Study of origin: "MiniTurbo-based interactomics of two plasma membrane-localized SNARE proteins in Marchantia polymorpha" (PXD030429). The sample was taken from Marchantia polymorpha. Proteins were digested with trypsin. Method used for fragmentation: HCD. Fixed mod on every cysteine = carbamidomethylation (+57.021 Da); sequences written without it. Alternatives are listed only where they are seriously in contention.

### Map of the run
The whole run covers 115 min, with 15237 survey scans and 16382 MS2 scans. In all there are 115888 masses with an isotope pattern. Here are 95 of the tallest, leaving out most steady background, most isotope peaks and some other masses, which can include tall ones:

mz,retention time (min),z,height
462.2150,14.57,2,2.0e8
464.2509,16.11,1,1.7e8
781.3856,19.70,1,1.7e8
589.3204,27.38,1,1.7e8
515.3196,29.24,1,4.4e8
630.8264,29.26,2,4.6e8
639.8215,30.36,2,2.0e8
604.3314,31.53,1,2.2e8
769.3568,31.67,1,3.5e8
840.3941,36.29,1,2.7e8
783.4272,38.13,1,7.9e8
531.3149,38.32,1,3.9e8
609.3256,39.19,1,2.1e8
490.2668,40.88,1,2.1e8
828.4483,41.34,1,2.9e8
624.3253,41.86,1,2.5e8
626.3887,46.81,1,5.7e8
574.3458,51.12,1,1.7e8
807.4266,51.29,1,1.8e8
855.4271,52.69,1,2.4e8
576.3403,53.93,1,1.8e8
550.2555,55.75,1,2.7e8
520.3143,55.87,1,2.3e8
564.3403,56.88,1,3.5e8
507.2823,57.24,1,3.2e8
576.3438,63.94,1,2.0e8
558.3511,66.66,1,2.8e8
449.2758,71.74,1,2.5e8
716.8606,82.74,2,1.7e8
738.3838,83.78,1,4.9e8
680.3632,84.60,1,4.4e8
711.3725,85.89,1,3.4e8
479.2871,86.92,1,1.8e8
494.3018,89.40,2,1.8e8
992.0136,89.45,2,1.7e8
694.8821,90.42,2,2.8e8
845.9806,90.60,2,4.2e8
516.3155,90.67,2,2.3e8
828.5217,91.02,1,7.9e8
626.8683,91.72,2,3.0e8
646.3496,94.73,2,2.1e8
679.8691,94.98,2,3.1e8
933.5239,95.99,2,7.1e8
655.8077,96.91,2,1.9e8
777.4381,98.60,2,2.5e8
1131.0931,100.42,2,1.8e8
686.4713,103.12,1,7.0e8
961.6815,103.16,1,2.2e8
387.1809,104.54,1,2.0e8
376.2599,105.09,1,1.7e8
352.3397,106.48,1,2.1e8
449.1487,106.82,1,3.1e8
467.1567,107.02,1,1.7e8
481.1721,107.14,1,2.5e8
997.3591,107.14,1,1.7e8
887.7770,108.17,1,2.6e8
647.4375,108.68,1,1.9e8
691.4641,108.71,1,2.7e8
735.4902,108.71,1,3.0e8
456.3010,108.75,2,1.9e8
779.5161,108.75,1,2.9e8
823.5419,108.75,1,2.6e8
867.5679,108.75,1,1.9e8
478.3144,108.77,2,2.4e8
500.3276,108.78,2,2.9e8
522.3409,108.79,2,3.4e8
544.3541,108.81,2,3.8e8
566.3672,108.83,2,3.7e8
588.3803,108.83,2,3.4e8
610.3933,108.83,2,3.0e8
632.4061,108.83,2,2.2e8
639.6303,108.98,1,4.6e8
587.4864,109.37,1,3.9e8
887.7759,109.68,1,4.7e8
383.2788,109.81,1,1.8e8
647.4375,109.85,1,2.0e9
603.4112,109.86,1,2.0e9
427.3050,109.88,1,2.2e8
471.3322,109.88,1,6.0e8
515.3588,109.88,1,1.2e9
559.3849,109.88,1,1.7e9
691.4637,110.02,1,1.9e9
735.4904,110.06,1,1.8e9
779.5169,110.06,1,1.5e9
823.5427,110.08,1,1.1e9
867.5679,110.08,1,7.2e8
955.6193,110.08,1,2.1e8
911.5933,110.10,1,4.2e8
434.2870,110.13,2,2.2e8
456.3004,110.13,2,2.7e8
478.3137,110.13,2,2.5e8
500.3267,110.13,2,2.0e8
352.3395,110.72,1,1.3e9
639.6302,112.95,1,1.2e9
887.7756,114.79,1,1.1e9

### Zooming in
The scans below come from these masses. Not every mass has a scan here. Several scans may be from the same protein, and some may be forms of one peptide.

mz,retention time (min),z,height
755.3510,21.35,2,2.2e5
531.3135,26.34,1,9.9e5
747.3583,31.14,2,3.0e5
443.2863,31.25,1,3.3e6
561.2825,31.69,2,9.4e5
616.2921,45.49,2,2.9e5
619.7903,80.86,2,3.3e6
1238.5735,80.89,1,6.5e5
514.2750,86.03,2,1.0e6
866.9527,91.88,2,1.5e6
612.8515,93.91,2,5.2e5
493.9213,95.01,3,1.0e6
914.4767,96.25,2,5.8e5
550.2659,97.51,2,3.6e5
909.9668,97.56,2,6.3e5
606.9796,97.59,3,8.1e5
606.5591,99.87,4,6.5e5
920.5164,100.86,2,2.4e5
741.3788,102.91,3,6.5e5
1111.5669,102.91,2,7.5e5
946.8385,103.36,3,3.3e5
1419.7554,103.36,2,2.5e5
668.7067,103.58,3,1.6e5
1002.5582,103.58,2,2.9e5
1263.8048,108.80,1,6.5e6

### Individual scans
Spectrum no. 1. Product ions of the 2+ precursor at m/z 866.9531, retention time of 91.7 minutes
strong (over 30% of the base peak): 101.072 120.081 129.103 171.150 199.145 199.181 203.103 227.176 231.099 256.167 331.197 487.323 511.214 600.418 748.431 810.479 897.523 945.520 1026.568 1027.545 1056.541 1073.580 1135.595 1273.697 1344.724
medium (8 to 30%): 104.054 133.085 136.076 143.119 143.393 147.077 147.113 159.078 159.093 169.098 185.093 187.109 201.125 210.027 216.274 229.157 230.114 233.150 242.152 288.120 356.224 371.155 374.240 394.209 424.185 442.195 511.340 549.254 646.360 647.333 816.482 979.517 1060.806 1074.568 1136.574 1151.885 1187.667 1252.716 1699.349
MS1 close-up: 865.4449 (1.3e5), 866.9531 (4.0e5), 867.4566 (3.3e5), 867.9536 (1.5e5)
Assignment: TEGTASIQETDILQVK [99%]
Fragment annotation: imm. Q 101.072, y1-H2O 129.103, y1 147.113, a2 203.103, y2-NH3 229.157, int. GTA 230.114, b2 231.099, b3 288.120, b4-H2O 371.155, y3 374.240, b5-H2O 442.195, y4 487.323, y5 600.418, y7 816.482, y8 945.520, y9-NH3 1056.541, y9 1073.580, y11 1273.697, y12 1344.724

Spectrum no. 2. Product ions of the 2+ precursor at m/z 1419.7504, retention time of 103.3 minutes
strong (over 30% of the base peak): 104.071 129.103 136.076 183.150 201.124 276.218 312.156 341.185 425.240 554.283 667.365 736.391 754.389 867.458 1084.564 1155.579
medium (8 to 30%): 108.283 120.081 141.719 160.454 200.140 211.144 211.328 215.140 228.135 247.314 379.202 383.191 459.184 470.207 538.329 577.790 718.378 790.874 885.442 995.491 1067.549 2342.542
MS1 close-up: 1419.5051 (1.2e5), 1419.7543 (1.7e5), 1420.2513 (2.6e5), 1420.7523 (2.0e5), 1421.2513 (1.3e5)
Assignment: IPVDLESIMPLQSFLAPVEANKENIA [90%]
Fragment annotation: imm. F 120.081, a2 183.150, b2 211.144, int. PVD 312.156, b4 425.240, b5 538.329, int. PVDLE 554.283, b6 667.365, b7-H2O 736.391, b7 754.389, y10-NH3 1067.549, y10 1084.564, y11 1155.579

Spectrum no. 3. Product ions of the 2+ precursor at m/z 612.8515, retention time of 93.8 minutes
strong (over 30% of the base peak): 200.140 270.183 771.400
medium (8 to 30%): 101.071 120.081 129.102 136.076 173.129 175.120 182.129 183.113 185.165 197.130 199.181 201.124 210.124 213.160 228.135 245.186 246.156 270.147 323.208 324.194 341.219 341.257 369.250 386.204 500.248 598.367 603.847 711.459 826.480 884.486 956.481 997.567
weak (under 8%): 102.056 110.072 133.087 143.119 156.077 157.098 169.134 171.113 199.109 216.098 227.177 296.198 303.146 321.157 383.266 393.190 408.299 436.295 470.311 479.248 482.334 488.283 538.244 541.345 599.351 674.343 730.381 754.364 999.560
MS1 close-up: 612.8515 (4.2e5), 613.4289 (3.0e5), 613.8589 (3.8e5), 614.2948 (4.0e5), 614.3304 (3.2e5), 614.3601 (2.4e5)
Assignment: QVIIPGELEAR [99%]
Fragment annotation: a1 101.071, imm. E 102.056, y1 175.120, int. VI-CO 185.165, int. II-CO 199.181, a2 200.140, b2-H2O 210.124, int. VI 213.160, int. II 227.177, b2 228.135, y2 246.156, b3-H2O 323.208, b3-NH3 324.194, b3 341.219, y7 2+ 386.204, b4-H2O 436.295, y4 488.283, precursor-H2O 2+ 603.847, y6 674.343, y7 771.400, y8 884.486, y9 997.567

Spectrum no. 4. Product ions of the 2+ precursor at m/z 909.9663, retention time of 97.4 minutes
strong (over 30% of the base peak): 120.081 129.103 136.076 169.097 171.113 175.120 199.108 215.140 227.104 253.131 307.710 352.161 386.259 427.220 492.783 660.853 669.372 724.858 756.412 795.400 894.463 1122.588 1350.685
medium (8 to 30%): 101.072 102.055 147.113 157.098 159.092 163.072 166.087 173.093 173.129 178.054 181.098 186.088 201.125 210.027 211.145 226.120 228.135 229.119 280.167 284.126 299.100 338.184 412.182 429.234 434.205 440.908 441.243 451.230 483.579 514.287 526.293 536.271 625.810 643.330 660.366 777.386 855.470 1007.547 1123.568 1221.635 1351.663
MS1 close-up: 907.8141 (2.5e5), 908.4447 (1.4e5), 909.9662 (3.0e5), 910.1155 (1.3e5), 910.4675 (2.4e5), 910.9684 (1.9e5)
Assignment: GNPTVEVDLVTDQLYR [99%]
Fragment annotation: imm. Q 101.072, imm. E 102.055, imm. Y 136.076, y1 175.120, y2 338.184, b4-H2O 352.161, int. PTVE 427.220, int. TVEV 429.234, b5-H2O 451.230, y6-H2O 777.386, y6 795.400, y7 894.463, y8 1007.547, y9 1122.588, y10 1221.635, y11 1350.685, b13-NH3 1351.663

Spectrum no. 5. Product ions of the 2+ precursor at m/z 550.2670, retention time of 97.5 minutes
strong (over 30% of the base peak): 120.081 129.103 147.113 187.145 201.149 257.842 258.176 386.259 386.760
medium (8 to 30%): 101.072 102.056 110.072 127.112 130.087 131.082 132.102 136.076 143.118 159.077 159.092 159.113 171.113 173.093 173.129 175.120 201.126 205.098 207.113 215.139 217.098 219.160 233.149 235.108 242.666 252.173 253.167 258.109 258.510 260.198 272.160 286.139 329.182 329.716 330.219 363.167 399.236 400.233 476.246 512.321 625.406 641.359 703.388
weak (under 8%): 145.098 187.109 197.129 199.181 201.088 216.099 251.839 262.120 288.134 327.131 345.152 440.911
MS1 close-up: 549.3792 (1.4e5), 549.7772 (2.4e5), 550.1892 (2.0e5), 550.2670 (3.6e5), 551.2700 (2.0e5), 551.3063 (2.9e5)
Assignment: not identified

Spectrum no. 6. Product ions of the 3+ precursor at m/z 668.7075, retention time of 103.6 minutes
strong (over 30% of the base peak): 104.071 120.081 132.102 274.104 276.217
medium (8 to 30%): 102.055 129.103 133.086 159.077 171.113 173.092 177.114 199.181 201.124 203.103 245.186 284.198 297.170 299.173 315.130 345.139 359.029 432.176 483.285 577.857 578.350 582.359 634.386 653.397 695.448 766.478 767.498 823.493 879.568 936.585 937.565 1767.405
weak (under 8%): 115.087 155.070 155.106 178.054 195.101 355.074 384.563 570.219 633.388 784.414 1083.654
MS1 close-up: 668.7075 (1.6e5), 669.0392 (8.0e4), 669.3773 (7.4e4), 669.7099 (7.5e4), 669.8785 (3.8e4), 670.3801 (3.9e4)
Assignment: LGLLGGALALGFASSSATGDIL [90%]
Fragment annotation: imm. F 120.081, y1 132.102, b2 171.113, y2 245.186, int. TGD 274.104, b3 284.198, int. LGGA 299.173, int. ATGD 345.139, b7 582.359, b8 695.448, b9 766.478, b10 879.568, b11 936.585, b12 1083.654

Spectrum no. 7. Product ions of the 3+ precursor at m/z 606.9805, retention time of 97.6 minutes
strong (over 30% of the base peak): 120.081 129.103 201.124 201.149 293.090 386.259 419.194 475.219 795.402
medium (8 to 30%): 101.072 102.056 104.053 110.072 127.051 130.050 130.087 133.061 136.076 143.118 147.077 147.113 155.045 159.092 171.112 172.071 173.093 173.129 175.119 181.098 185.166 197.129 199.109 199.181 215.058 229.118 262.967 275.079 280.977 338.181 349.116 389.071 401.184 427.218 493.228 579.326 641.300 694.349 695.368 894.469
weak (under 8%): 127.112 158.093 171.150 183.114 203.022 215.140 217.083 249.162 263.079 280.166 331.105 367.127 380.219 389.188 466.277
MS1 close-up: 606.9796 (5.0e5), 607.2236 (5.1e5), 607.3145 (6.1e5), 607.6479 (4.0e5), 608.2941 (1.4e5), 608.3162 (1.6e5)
The same neutral mass as scan 4, in a different charge state and at about the same time. Shared peaks include scan 4's y1, y2, y6 and y7.
Assignment: GNPTVEVDLVTDQLYR [90%]
Fragment annotation: imm. Q 101.072, imm. E 102.056, imm. Y 136.076, b2-NH3 155.045, y1-NH3 158.093, b2 172.071, y1 175.119, y2 338.181, y4 579.326, y5 694.349, y6 795.402, y7 894.469

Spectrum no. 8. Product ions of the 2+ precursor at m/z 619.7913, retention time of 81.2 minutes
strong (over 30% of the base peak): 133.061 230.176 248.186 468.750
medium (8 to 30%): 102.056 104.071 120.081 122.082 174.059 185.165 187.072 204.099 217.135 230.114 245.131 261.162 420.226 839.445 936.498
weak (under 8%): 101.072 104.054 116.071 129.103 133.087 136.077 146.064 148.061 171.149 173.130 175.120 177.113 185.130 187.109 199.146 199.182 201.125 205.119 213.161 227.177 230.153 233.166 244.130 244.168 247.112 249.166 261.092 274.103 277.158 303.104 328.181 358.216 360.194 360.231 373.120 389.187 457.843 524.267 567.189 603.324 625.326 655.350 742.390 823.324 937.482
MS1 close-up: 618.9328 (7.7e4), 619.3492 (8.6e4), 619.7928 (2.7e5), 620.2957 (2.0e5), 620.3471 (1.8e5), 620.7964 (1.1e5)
Assignment: [Acetyl]-MEPPSHETIR [90%]
Fragment annotation: imm. E 102.056, imm. M 104.054, a1 146.064, b1 174.059, y1 175.120, b2 303.104, y5 2+ 328.181, y7 2+ 420.226, y8 2+ 468.750, y9-H2O 2+ 524.267, y5 655.350, y6 742.390, y7 839.445, y8 936.498

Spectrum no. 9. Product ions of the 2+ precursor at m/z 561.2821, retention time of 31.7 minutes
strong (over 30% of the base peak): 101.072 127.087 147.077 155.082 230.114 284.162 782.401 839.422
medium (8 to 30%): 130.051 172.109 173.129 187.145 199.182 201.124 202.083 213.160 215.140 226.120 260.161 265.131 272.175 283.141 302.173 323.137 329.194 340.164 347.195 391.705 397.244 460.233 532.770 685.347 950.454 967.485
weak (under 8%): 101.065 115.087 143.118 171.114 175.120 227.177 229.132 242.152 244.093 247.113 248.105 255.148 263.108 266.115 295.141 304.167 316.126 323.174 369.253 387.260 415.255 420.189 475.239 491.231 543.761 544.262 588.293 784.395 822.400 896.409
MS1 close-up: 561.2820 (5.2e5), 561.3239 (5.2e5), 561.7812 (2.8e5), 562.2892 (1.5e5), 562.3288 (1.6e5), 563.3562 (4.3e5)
Assignment: GPQGPPQMGPR [99%]
Fragment annotation: imm. Q 101.072, a2 127.087, b2 155.082, y1 175.120, int. PQ 226.120, a3 255.148, b3-H2O 265.131, b3-NH3 266.115, y2 272.175, b3 283.141, b4-NH3 323.137, int. PPQ 323.174, y3 329.194, b4 340.164, y7 2+ 391.705, b5-NH3 420.189, y4 460.233, y10 2+ 532.770, y5 588.293, y6 685.347, y7 782.401, y8-NH3 822.400, y8 839.422, y9-NH3 950.454, y9 967.485

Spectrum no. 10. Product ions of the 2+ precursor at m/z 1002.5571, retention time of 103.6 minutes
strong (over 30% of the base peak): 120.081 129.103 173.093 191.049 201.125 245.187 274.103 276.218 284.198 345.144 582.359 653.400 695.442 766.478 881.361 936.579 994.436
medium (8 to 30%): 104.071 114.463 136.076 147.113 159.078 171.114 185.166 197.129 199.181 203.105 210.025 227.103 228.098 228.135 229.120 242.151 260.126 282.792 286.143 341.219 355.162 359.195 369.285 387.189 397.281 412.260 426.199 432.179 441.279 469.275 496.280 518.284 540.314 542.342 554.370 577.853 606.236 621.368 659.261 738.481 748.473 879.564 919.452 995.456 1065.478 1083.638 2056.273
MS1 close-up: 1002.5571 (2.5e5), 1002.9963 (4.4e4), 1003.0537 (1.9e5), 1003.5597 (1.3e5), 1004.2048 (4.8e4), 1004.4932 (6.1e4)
Same neutral mass as scan 6, at another charge and at about the same time. Recurring here: that scan's b3, b7, b8, b9, b10, b11, b12 and y2.
Assignment: LGLLGGALALGFASSSATGDIL [99%]
Fragment annotation: imm. F 120.081, b2 171.114, int. LGG 228.135, int. GAL 242.151, y2 245.187, int. SAT 260.126, int. TGD 274.103, b3 284.198, int. GLLG 341.219, a4 369.285, int. TGDI 387.189, b4 397.281, y5 518.284, b7 582.359, b8 695.442, a9 738.481, b9-H2O 748.473, b9 766.478, b10 879.564, b11 936.579, b12 1083.638

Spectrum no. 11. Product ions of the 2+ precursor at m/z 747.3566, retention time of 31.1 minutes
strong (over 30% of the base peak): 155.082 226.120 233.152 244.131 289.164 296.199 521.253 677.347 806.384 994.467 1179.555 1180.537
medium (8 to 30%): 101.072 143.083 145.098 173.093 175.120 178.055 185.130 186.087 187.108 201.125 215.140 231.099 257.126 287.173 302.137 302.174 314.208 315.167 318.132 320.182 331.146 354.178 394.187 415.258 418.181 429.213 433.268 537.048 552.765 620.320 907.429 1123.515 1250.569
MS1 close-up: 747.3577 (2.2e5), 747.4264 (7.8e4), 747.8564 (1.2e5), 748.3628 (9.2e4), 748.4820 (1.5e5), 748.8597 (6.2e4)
Assignment: ATAAGQSTEGVTMGGR [99%]
Fragment annotation: imm. Q 101.072, int. AA 143.083, a2 145.098, b2-H2O 155.082, b2 173.093, y1 175.120, int. GQ 186.087, int. VT 201.125, b3-H2O 226.120, int. TE 231.099, b3 244.131, int. AGQ 257.126, a4 287.173, y3 289.164, b4 315.167, int. STE 318.132, b5-H2O 354.178, y5 521.253, y11-H2O 2+ 552.765, y6 620.320, y7 677.347, y8 806.384, y9 907.429, y10 994.467, y12 1179.555, y13 1250.569

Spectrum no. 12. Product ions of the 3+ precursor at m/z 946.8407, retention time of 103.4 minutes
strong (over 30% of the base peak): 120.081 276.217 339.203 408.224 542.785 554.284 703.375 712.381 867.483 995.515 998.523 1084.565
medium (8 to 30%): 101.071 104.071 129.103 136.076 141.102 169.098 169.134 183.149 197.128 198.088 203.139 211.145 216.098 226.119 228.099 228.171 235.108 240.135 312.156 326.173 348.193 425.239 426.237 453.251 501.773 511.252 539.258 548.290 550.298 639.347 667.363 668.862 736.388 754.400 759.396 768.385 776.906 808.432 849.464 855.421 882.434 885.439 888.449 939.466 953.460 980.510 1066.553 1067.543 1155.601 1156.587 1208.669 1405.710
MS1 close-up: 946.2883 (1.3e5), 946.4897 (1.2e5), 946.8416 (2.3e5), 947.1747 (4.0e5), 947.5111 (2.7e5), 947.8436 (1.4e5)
Same neutral mass as scan 2, in a different charge state and at about the same time. The peaks in common include scan 2's b2, b4, b6, b7, y10 and y11.
Assignment: IPVDLESIMPLQSFLAPVEANKENIA [90%]
Fragment annotation: imm. Q 101.071, imm. F 120.081, a2 183.149, y2 203.139, b2 211.145, int. PVD 312.156, int. PVE 326.173, int. PLQ 339.203, int. SFL 348.193, b4 425.239, int. PLQS 426.237, int. PVEAN 511.252, y10 2+ 542.785, int. PVDLE 554.284, int. PVEANK 639.347, b6 667.363, b7-H2O 736.388, b7 754.400, y7 759.396, b8-H2O 849.464, b8 867.483, y8 888.449, b9-H2O 980.510, b9 998.523, y10-H2O 1066.553, y10-NH3 1067.543, y10 1084.565, y11 1155.601, b11 1208.669

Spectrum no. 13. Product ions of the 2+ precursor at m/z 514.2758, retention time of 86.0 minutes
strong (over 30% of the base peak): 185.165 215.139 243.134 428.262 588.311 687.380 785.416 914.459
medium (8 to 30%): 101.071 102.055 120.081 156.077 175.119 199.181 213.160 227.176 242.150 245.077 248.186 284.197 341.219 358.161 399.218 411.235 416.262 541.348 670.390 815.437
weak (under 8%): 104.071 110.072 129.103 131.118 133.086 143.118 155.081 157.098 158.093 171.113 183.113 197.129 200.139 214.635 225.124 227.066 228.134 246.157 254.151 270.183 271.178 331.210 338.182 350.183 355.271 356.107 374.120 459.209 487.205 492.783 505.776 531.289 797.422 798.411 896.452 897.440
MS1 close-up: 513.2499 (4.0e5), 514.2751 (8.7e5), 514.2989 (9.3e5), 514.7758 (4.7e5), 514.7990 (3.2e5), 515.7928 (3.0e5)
Assignment: IEDELPGVR [99%]
Fragment annotation: imm. E 102.055, int. GV-CO 129.103, int. PG 155.081, int. GV 157.098, y1-NH3 158.093, y1 175.119, y4 2+ 214.635, a2 215.139, b2-H2O 225.124, int. ED-H2O 227.066, b2 243.134, int. ED 245.077, int. PGV 254.151, y5 2+ 271.178, y3 331.210, int. EDE-H2O 356.107, b3 358.161, int. EDE 374.120, y4-NH3 411.235, y4 428.262, a4 459.209, b4 487.205, y5 541.348, y6 670.390, y7 785.416, y8-H2O 896.452, y8-NH3 897.440, y8 914.459

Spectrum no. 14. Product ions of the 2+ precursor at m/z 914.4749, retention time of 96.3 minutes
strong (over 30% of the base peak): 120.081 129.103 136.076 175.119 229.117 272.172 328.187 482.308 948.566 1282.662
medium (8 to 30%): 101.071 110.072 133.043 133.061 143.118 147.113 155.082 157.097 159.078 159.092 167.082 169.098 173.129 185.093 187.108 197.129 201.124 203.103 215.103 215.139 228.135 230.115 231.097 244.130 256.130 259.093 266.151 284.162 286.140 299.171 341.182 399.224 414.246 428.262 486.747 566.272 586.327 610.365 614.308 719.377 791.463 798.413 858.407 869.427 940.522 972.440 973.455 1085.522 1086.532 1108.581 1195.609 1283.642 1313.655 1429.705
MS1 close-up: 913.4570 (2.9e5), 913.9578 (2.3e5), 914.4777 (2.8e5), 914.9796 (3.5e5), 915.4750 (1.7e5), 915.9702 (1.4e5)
Assignment: LDVAFSSCPQLQPLPR [99%]
Fragment annotation: imm. Q 101.071, imm. F 120.081, imm. C(cam) 133.043, y1 175.119, a2 201.124, b2 229.117, y2 272.172, int. DVA 286.140, b3 328.187, b4 399.224, y4 482.308, y5 610.365, y8 948.566, y9 1108.581, y10 1195.609, y11 1282.662, y12 1429.705

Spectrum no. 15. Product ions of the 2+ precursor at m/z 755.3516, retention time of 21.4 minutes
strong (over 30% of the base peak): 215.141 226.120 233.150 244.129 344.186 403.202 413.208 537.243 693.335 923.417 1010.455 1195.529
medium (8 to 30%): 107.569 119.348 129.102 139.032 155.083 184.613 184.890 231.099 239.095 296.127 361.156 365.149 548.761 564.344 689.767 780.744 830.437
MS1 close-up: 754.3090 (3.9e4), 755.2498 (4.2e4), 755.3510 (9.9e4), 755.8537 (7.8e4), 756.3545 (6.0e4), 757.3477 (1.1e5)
Relative to scan 11, this peptide measures about 15.99 Da heavier. The peaks in common include scan 11's b3. Moved by the same mass: that scan's y5 to 537.243, y7 to 693.335, y9 to 923.417, y10 to 1010.455, y12 to 1195.529.
Assignment: ATAAGQSTEGVTM[Oxidation]GGR [90%]
Fragment annotation: b2-H2O 155.083, b3-H2O 226.120, int. TE 231.099, b3 244.129, y5 537.243, y7 693.335, y9 923.417, y10 1010.455, y12 1195.529

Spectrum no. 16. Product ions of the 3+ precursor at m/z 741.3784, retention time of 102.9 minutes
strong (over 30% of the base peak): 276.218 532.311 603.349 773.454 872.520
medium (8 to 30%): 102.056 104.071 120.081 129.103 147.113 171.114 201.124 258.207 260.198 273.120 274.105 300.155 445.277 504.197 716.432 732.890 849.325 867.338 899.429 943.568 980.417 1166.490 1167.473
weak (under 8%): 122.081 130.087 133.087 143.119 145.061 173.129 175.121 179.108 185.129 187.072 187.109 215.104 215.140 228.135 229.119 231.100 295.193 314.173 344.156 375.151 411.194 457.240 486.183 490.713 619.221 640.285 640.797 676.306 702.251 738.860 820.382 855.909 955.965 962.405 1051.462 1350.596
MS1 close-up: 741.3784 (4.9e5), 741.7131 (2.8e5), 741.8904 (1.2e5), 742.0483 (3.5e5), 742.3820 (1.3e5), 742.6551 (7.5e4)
Assignment: SGETEDTFIADLAVGLASGQIK [99%]
Fragment annotation: imm. E 102.056, imm. F 120.081, y1-H2O 129.103, y1-NH3 130.087, int. AV-CO 143.119, b2 145.061, y1 147.113, int. AV 171.114, int. IA 185.129, int. GE 187.072, int. DL-CO 201.124, int. AVG 228.135, int. DL 229.119, int. ET 231.100, y2 260.198, int. SGQ 273.120, b3 274.105, int. IAD 300.155, int. ASGQ 344.156, b4 375.151, y4 445.277, b5-H2O 486.183, b5 504.197, y5 532.311, y6 603.349, b6 619.221, b7-H2O 702.251, y7 716.432, y8 773.454, b8-H2O 849.325, b8 867.338, y9 872.520, y10 943.568, b9-H2O 962.405, b9 980.417, b10 1051.462, b11 1166.490, b13 1350.596

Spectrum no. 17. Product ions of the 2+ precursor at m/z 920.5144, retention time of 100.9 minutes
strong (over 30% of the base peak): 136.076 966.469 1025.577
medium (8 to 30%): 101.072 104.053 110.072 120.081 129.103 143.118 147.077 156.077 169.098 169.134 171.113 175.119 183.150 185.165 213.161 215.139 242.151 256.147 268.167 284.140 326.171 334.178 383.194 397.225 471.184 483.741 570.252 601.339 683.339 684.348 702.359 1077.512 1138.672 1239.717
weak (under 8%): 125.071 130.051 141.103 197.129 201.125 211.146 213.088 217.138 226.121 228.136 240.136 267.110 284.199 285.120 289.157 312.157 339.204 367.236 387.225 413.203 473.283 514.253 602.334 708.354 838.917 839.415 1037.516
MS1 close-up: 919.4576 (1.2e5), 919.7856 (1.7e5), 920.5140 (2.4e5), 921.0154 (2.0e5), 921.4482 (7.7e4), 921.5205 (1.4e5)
Assignment: GLLTDTTLPLLNDNALR [99%]
Fragment annotation: a2 143.118, b2 171.113, y1 175.119, b3 284.199, b4-H2O 367.236, y4 473.283, b7-H2O 684.348, b7 702.359, b10 1025.577, b11 1138.672, y11 1239.717

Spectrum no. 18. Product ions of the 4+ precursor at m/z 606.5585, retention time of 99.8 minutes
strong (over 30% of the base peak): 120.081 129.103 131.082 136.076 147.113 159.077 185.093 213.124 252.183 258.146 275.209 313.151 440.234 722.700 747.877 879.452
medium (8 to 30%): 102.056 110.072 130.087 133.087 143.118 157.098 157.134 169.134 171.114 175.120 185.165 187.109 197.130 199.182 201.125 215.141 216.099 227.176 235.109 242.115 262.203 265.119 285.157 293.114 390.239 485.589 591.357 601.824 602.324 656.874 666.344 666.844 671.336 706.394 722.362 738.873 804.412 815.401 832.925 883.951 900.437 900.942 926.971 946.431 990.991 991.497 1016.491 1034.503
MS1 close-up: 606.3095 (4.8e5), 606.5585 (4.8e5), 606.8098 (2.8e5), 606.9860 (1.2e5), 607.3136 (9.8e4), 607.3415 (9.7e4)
Assignment: SAVPSGASTGIYEALELRDDDKK picked at isotope +1 [99%]
Fragment annotation: imm. E 102.056, y1-H2O 129.103, y1-NH3 130.087, a2 131.082, imm. Y 136.076, y1 147.113, b2 159.077, y3-NH3 2+ 187.109, int. SGA 216.099, int. PSG 242.115, b3 258.146, y2 275.209, int. PSGA 313.151, y3 390.239, y10 2+ 601.824, y10 2+ isotope 602.324, y11 2+ 666.344, y11 2+ isotope 666.844, y20 3+ 722.362, y20 3+ isotope 722.700, y12-H2O 2+ 738.873, y12 2+ 747.877, y13 2+ 804.412, b10 815.401, y14 2+ 832.925, y16 2+ 926.971, y18 2+ 990.991, y18 2+ isotope 991.497, y19 2+ 1034.503

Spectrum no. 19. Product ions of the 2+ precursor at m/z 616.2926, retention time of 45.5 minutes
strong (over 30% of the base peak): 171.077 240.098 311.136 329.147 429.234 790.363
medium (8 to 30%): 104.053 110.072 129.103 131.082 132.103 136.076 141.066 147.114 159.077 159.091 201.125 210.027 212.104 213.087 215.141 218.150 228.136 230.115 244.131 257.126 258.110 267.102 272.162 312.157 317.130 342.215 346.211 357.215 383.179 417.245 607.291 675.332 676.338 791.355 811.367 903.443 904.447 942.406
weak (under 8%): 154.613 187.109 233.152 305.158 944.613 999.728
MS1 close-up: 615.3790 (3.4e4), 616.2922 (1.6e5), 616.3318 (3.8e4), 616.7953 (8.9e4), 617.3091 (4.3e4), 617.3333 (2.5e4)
Assignment: [Acetyl]-GASALDEEAQAK [99%]
Fragment annotation: y1-H2O 129.103, int. AS-CO 131.082, int. AS-H2O 141.066, y1 147.114, int. AS 159.077, b2 171.077, y2-NH3 201.125, y2 218.150, a3 230.115, b3-H2O 240.098, b3 258.110, int. SAL 272.162, b4-H2O 311.136, b4 329.147, y3 346.211, y4 417.245, precursor-H2O 2+ 607.291, y6 675.332, y7 790.363, y8 903.443

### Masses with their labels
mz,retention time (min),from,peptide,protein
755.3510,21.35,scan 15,ATAAGQSTEGVTM[Oxidation]GGR,Sec23/Sec24 trunk domain-containing protein (A0A176VYY2)
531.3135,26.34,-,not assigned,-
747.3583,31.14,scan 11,ATAAGQSTEGVTMGGR,Sec23/Sec24 trunk domain-containing protein (A0A176VYY2)
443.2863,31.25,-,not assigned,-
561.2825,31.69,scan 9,GPQGPPQMGPR,"Photosystem I reaction center subunit VI, chloroplastic (A0A176WF41)"
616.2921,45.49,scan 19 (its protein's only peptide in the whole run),[Acetyl]-GASALDEEAQAK,HTH La-type RNA-binding domain-containing protein (A0AAF6ALK2) (rests on one peptide)
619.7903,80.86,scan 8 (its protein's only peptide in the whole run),[Acetyl]-MEPPSHETIR,DAGKc domain-containing protein (A0A176W2Y1) (rests on one peptide)
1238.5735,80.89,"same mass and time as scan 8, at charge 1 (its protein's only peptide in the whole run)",[Acetyl]-MEPPSHETIR,DAGKc domain-containing protein (A0A176W2Y1) (rests on one peptide)
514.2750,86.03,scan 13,IEDELPGVR,phosphopyruvate hydratase (A0A176VEL9)
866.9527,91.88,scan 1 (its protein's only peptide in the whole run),TEGTASIQETDILQVK,ABC transporter domain-containing protein (A0A176WDU5) (rests on one peptide)
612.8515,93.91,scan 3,QVIIPGELEAR,Sec23/Sec24 trunk domain-containing protein (A0A176VYY2)
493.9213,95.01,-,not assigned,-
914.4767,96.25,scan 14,LDVAFSSCPQLQPLPR,Sec23/Sec24 trunk domain-containing protein (A0A176VYY2)
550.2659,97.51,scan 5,not assigned,-
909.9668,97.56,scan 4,GNPTVEVDLVTDQLYR,phosphopyruvate hydratase (A0A176VEL9)
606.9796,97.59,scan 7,GNPTVEVDLVTDQLYR,phosphopyruvate hydratase (A0A176VEL9)
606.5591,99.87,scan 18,SAVPSGASTGIYEALELRDDDKK picked at isotope +1,phosphopyruvate hydratase (A0A176VEL9)
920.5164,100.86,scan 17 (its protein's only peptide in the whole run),GLLTDTTLPLLNDNALR,SAM domain-containing protein (A0A176W5G7) (rests on one peptide)
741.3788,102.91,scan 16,SGETEDTFIADLAVGLASGQIK,phosphopyruvate hydratase (A0A176VEL9)
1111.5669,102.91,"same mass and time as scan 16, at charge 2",SGETEDTFIADLAVGLASGQIK,phosphopyruvate hydratase (A0A176VEL9)
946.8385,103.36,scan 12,IPVDLESIMPLQSFLAPVEANKENIA,Sec23/Sec24 trunk domain-containing protein (A0A176VYY2)
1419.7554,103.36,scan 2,IPVDLESIMPLQSFLAPVEANKENIA,Sec23/Sec24 trunk domain-containing protein (A0A176VYY2)
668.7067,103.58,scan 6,LGLLGGALALGFASSSATGDIL,"Photosystem I reaction center subunit VI, chloroplastic (A0A176WF41)"
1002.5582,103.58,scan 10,LGLLGGALALGFASSSATGDIL,"Photosystem I reaction center subunit VI, chloroplastic (A0A176WF41)"
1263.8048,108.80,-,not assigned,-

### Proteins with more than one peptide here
- Scans 2, 3, 11, 12, 14 and 15: 4 peptides of Sec23/Sec24 trunk domain-containing protein (AXG93_4601s1180, A0A176VYY2). These scans cover residues 182-218, 233-248 and 568-583 of its 755 residues.
- Scans 4, 7, 13, 16 and 18: 4 peptides of phosphopyruvate hydratase (AXG93_2839s1230, A0A176VEL9). These scans cover residues 66-104, 422-443 and 462-470 of its 479 residues.
- Scans 6, 9 and 10: 2 peptides of Photosystem I reaction center subunit VI, chloroplastic (AXG93_1838s1400, A0A176WF41). These scans cover residues 103-124 and 129-139 of its 142 residues.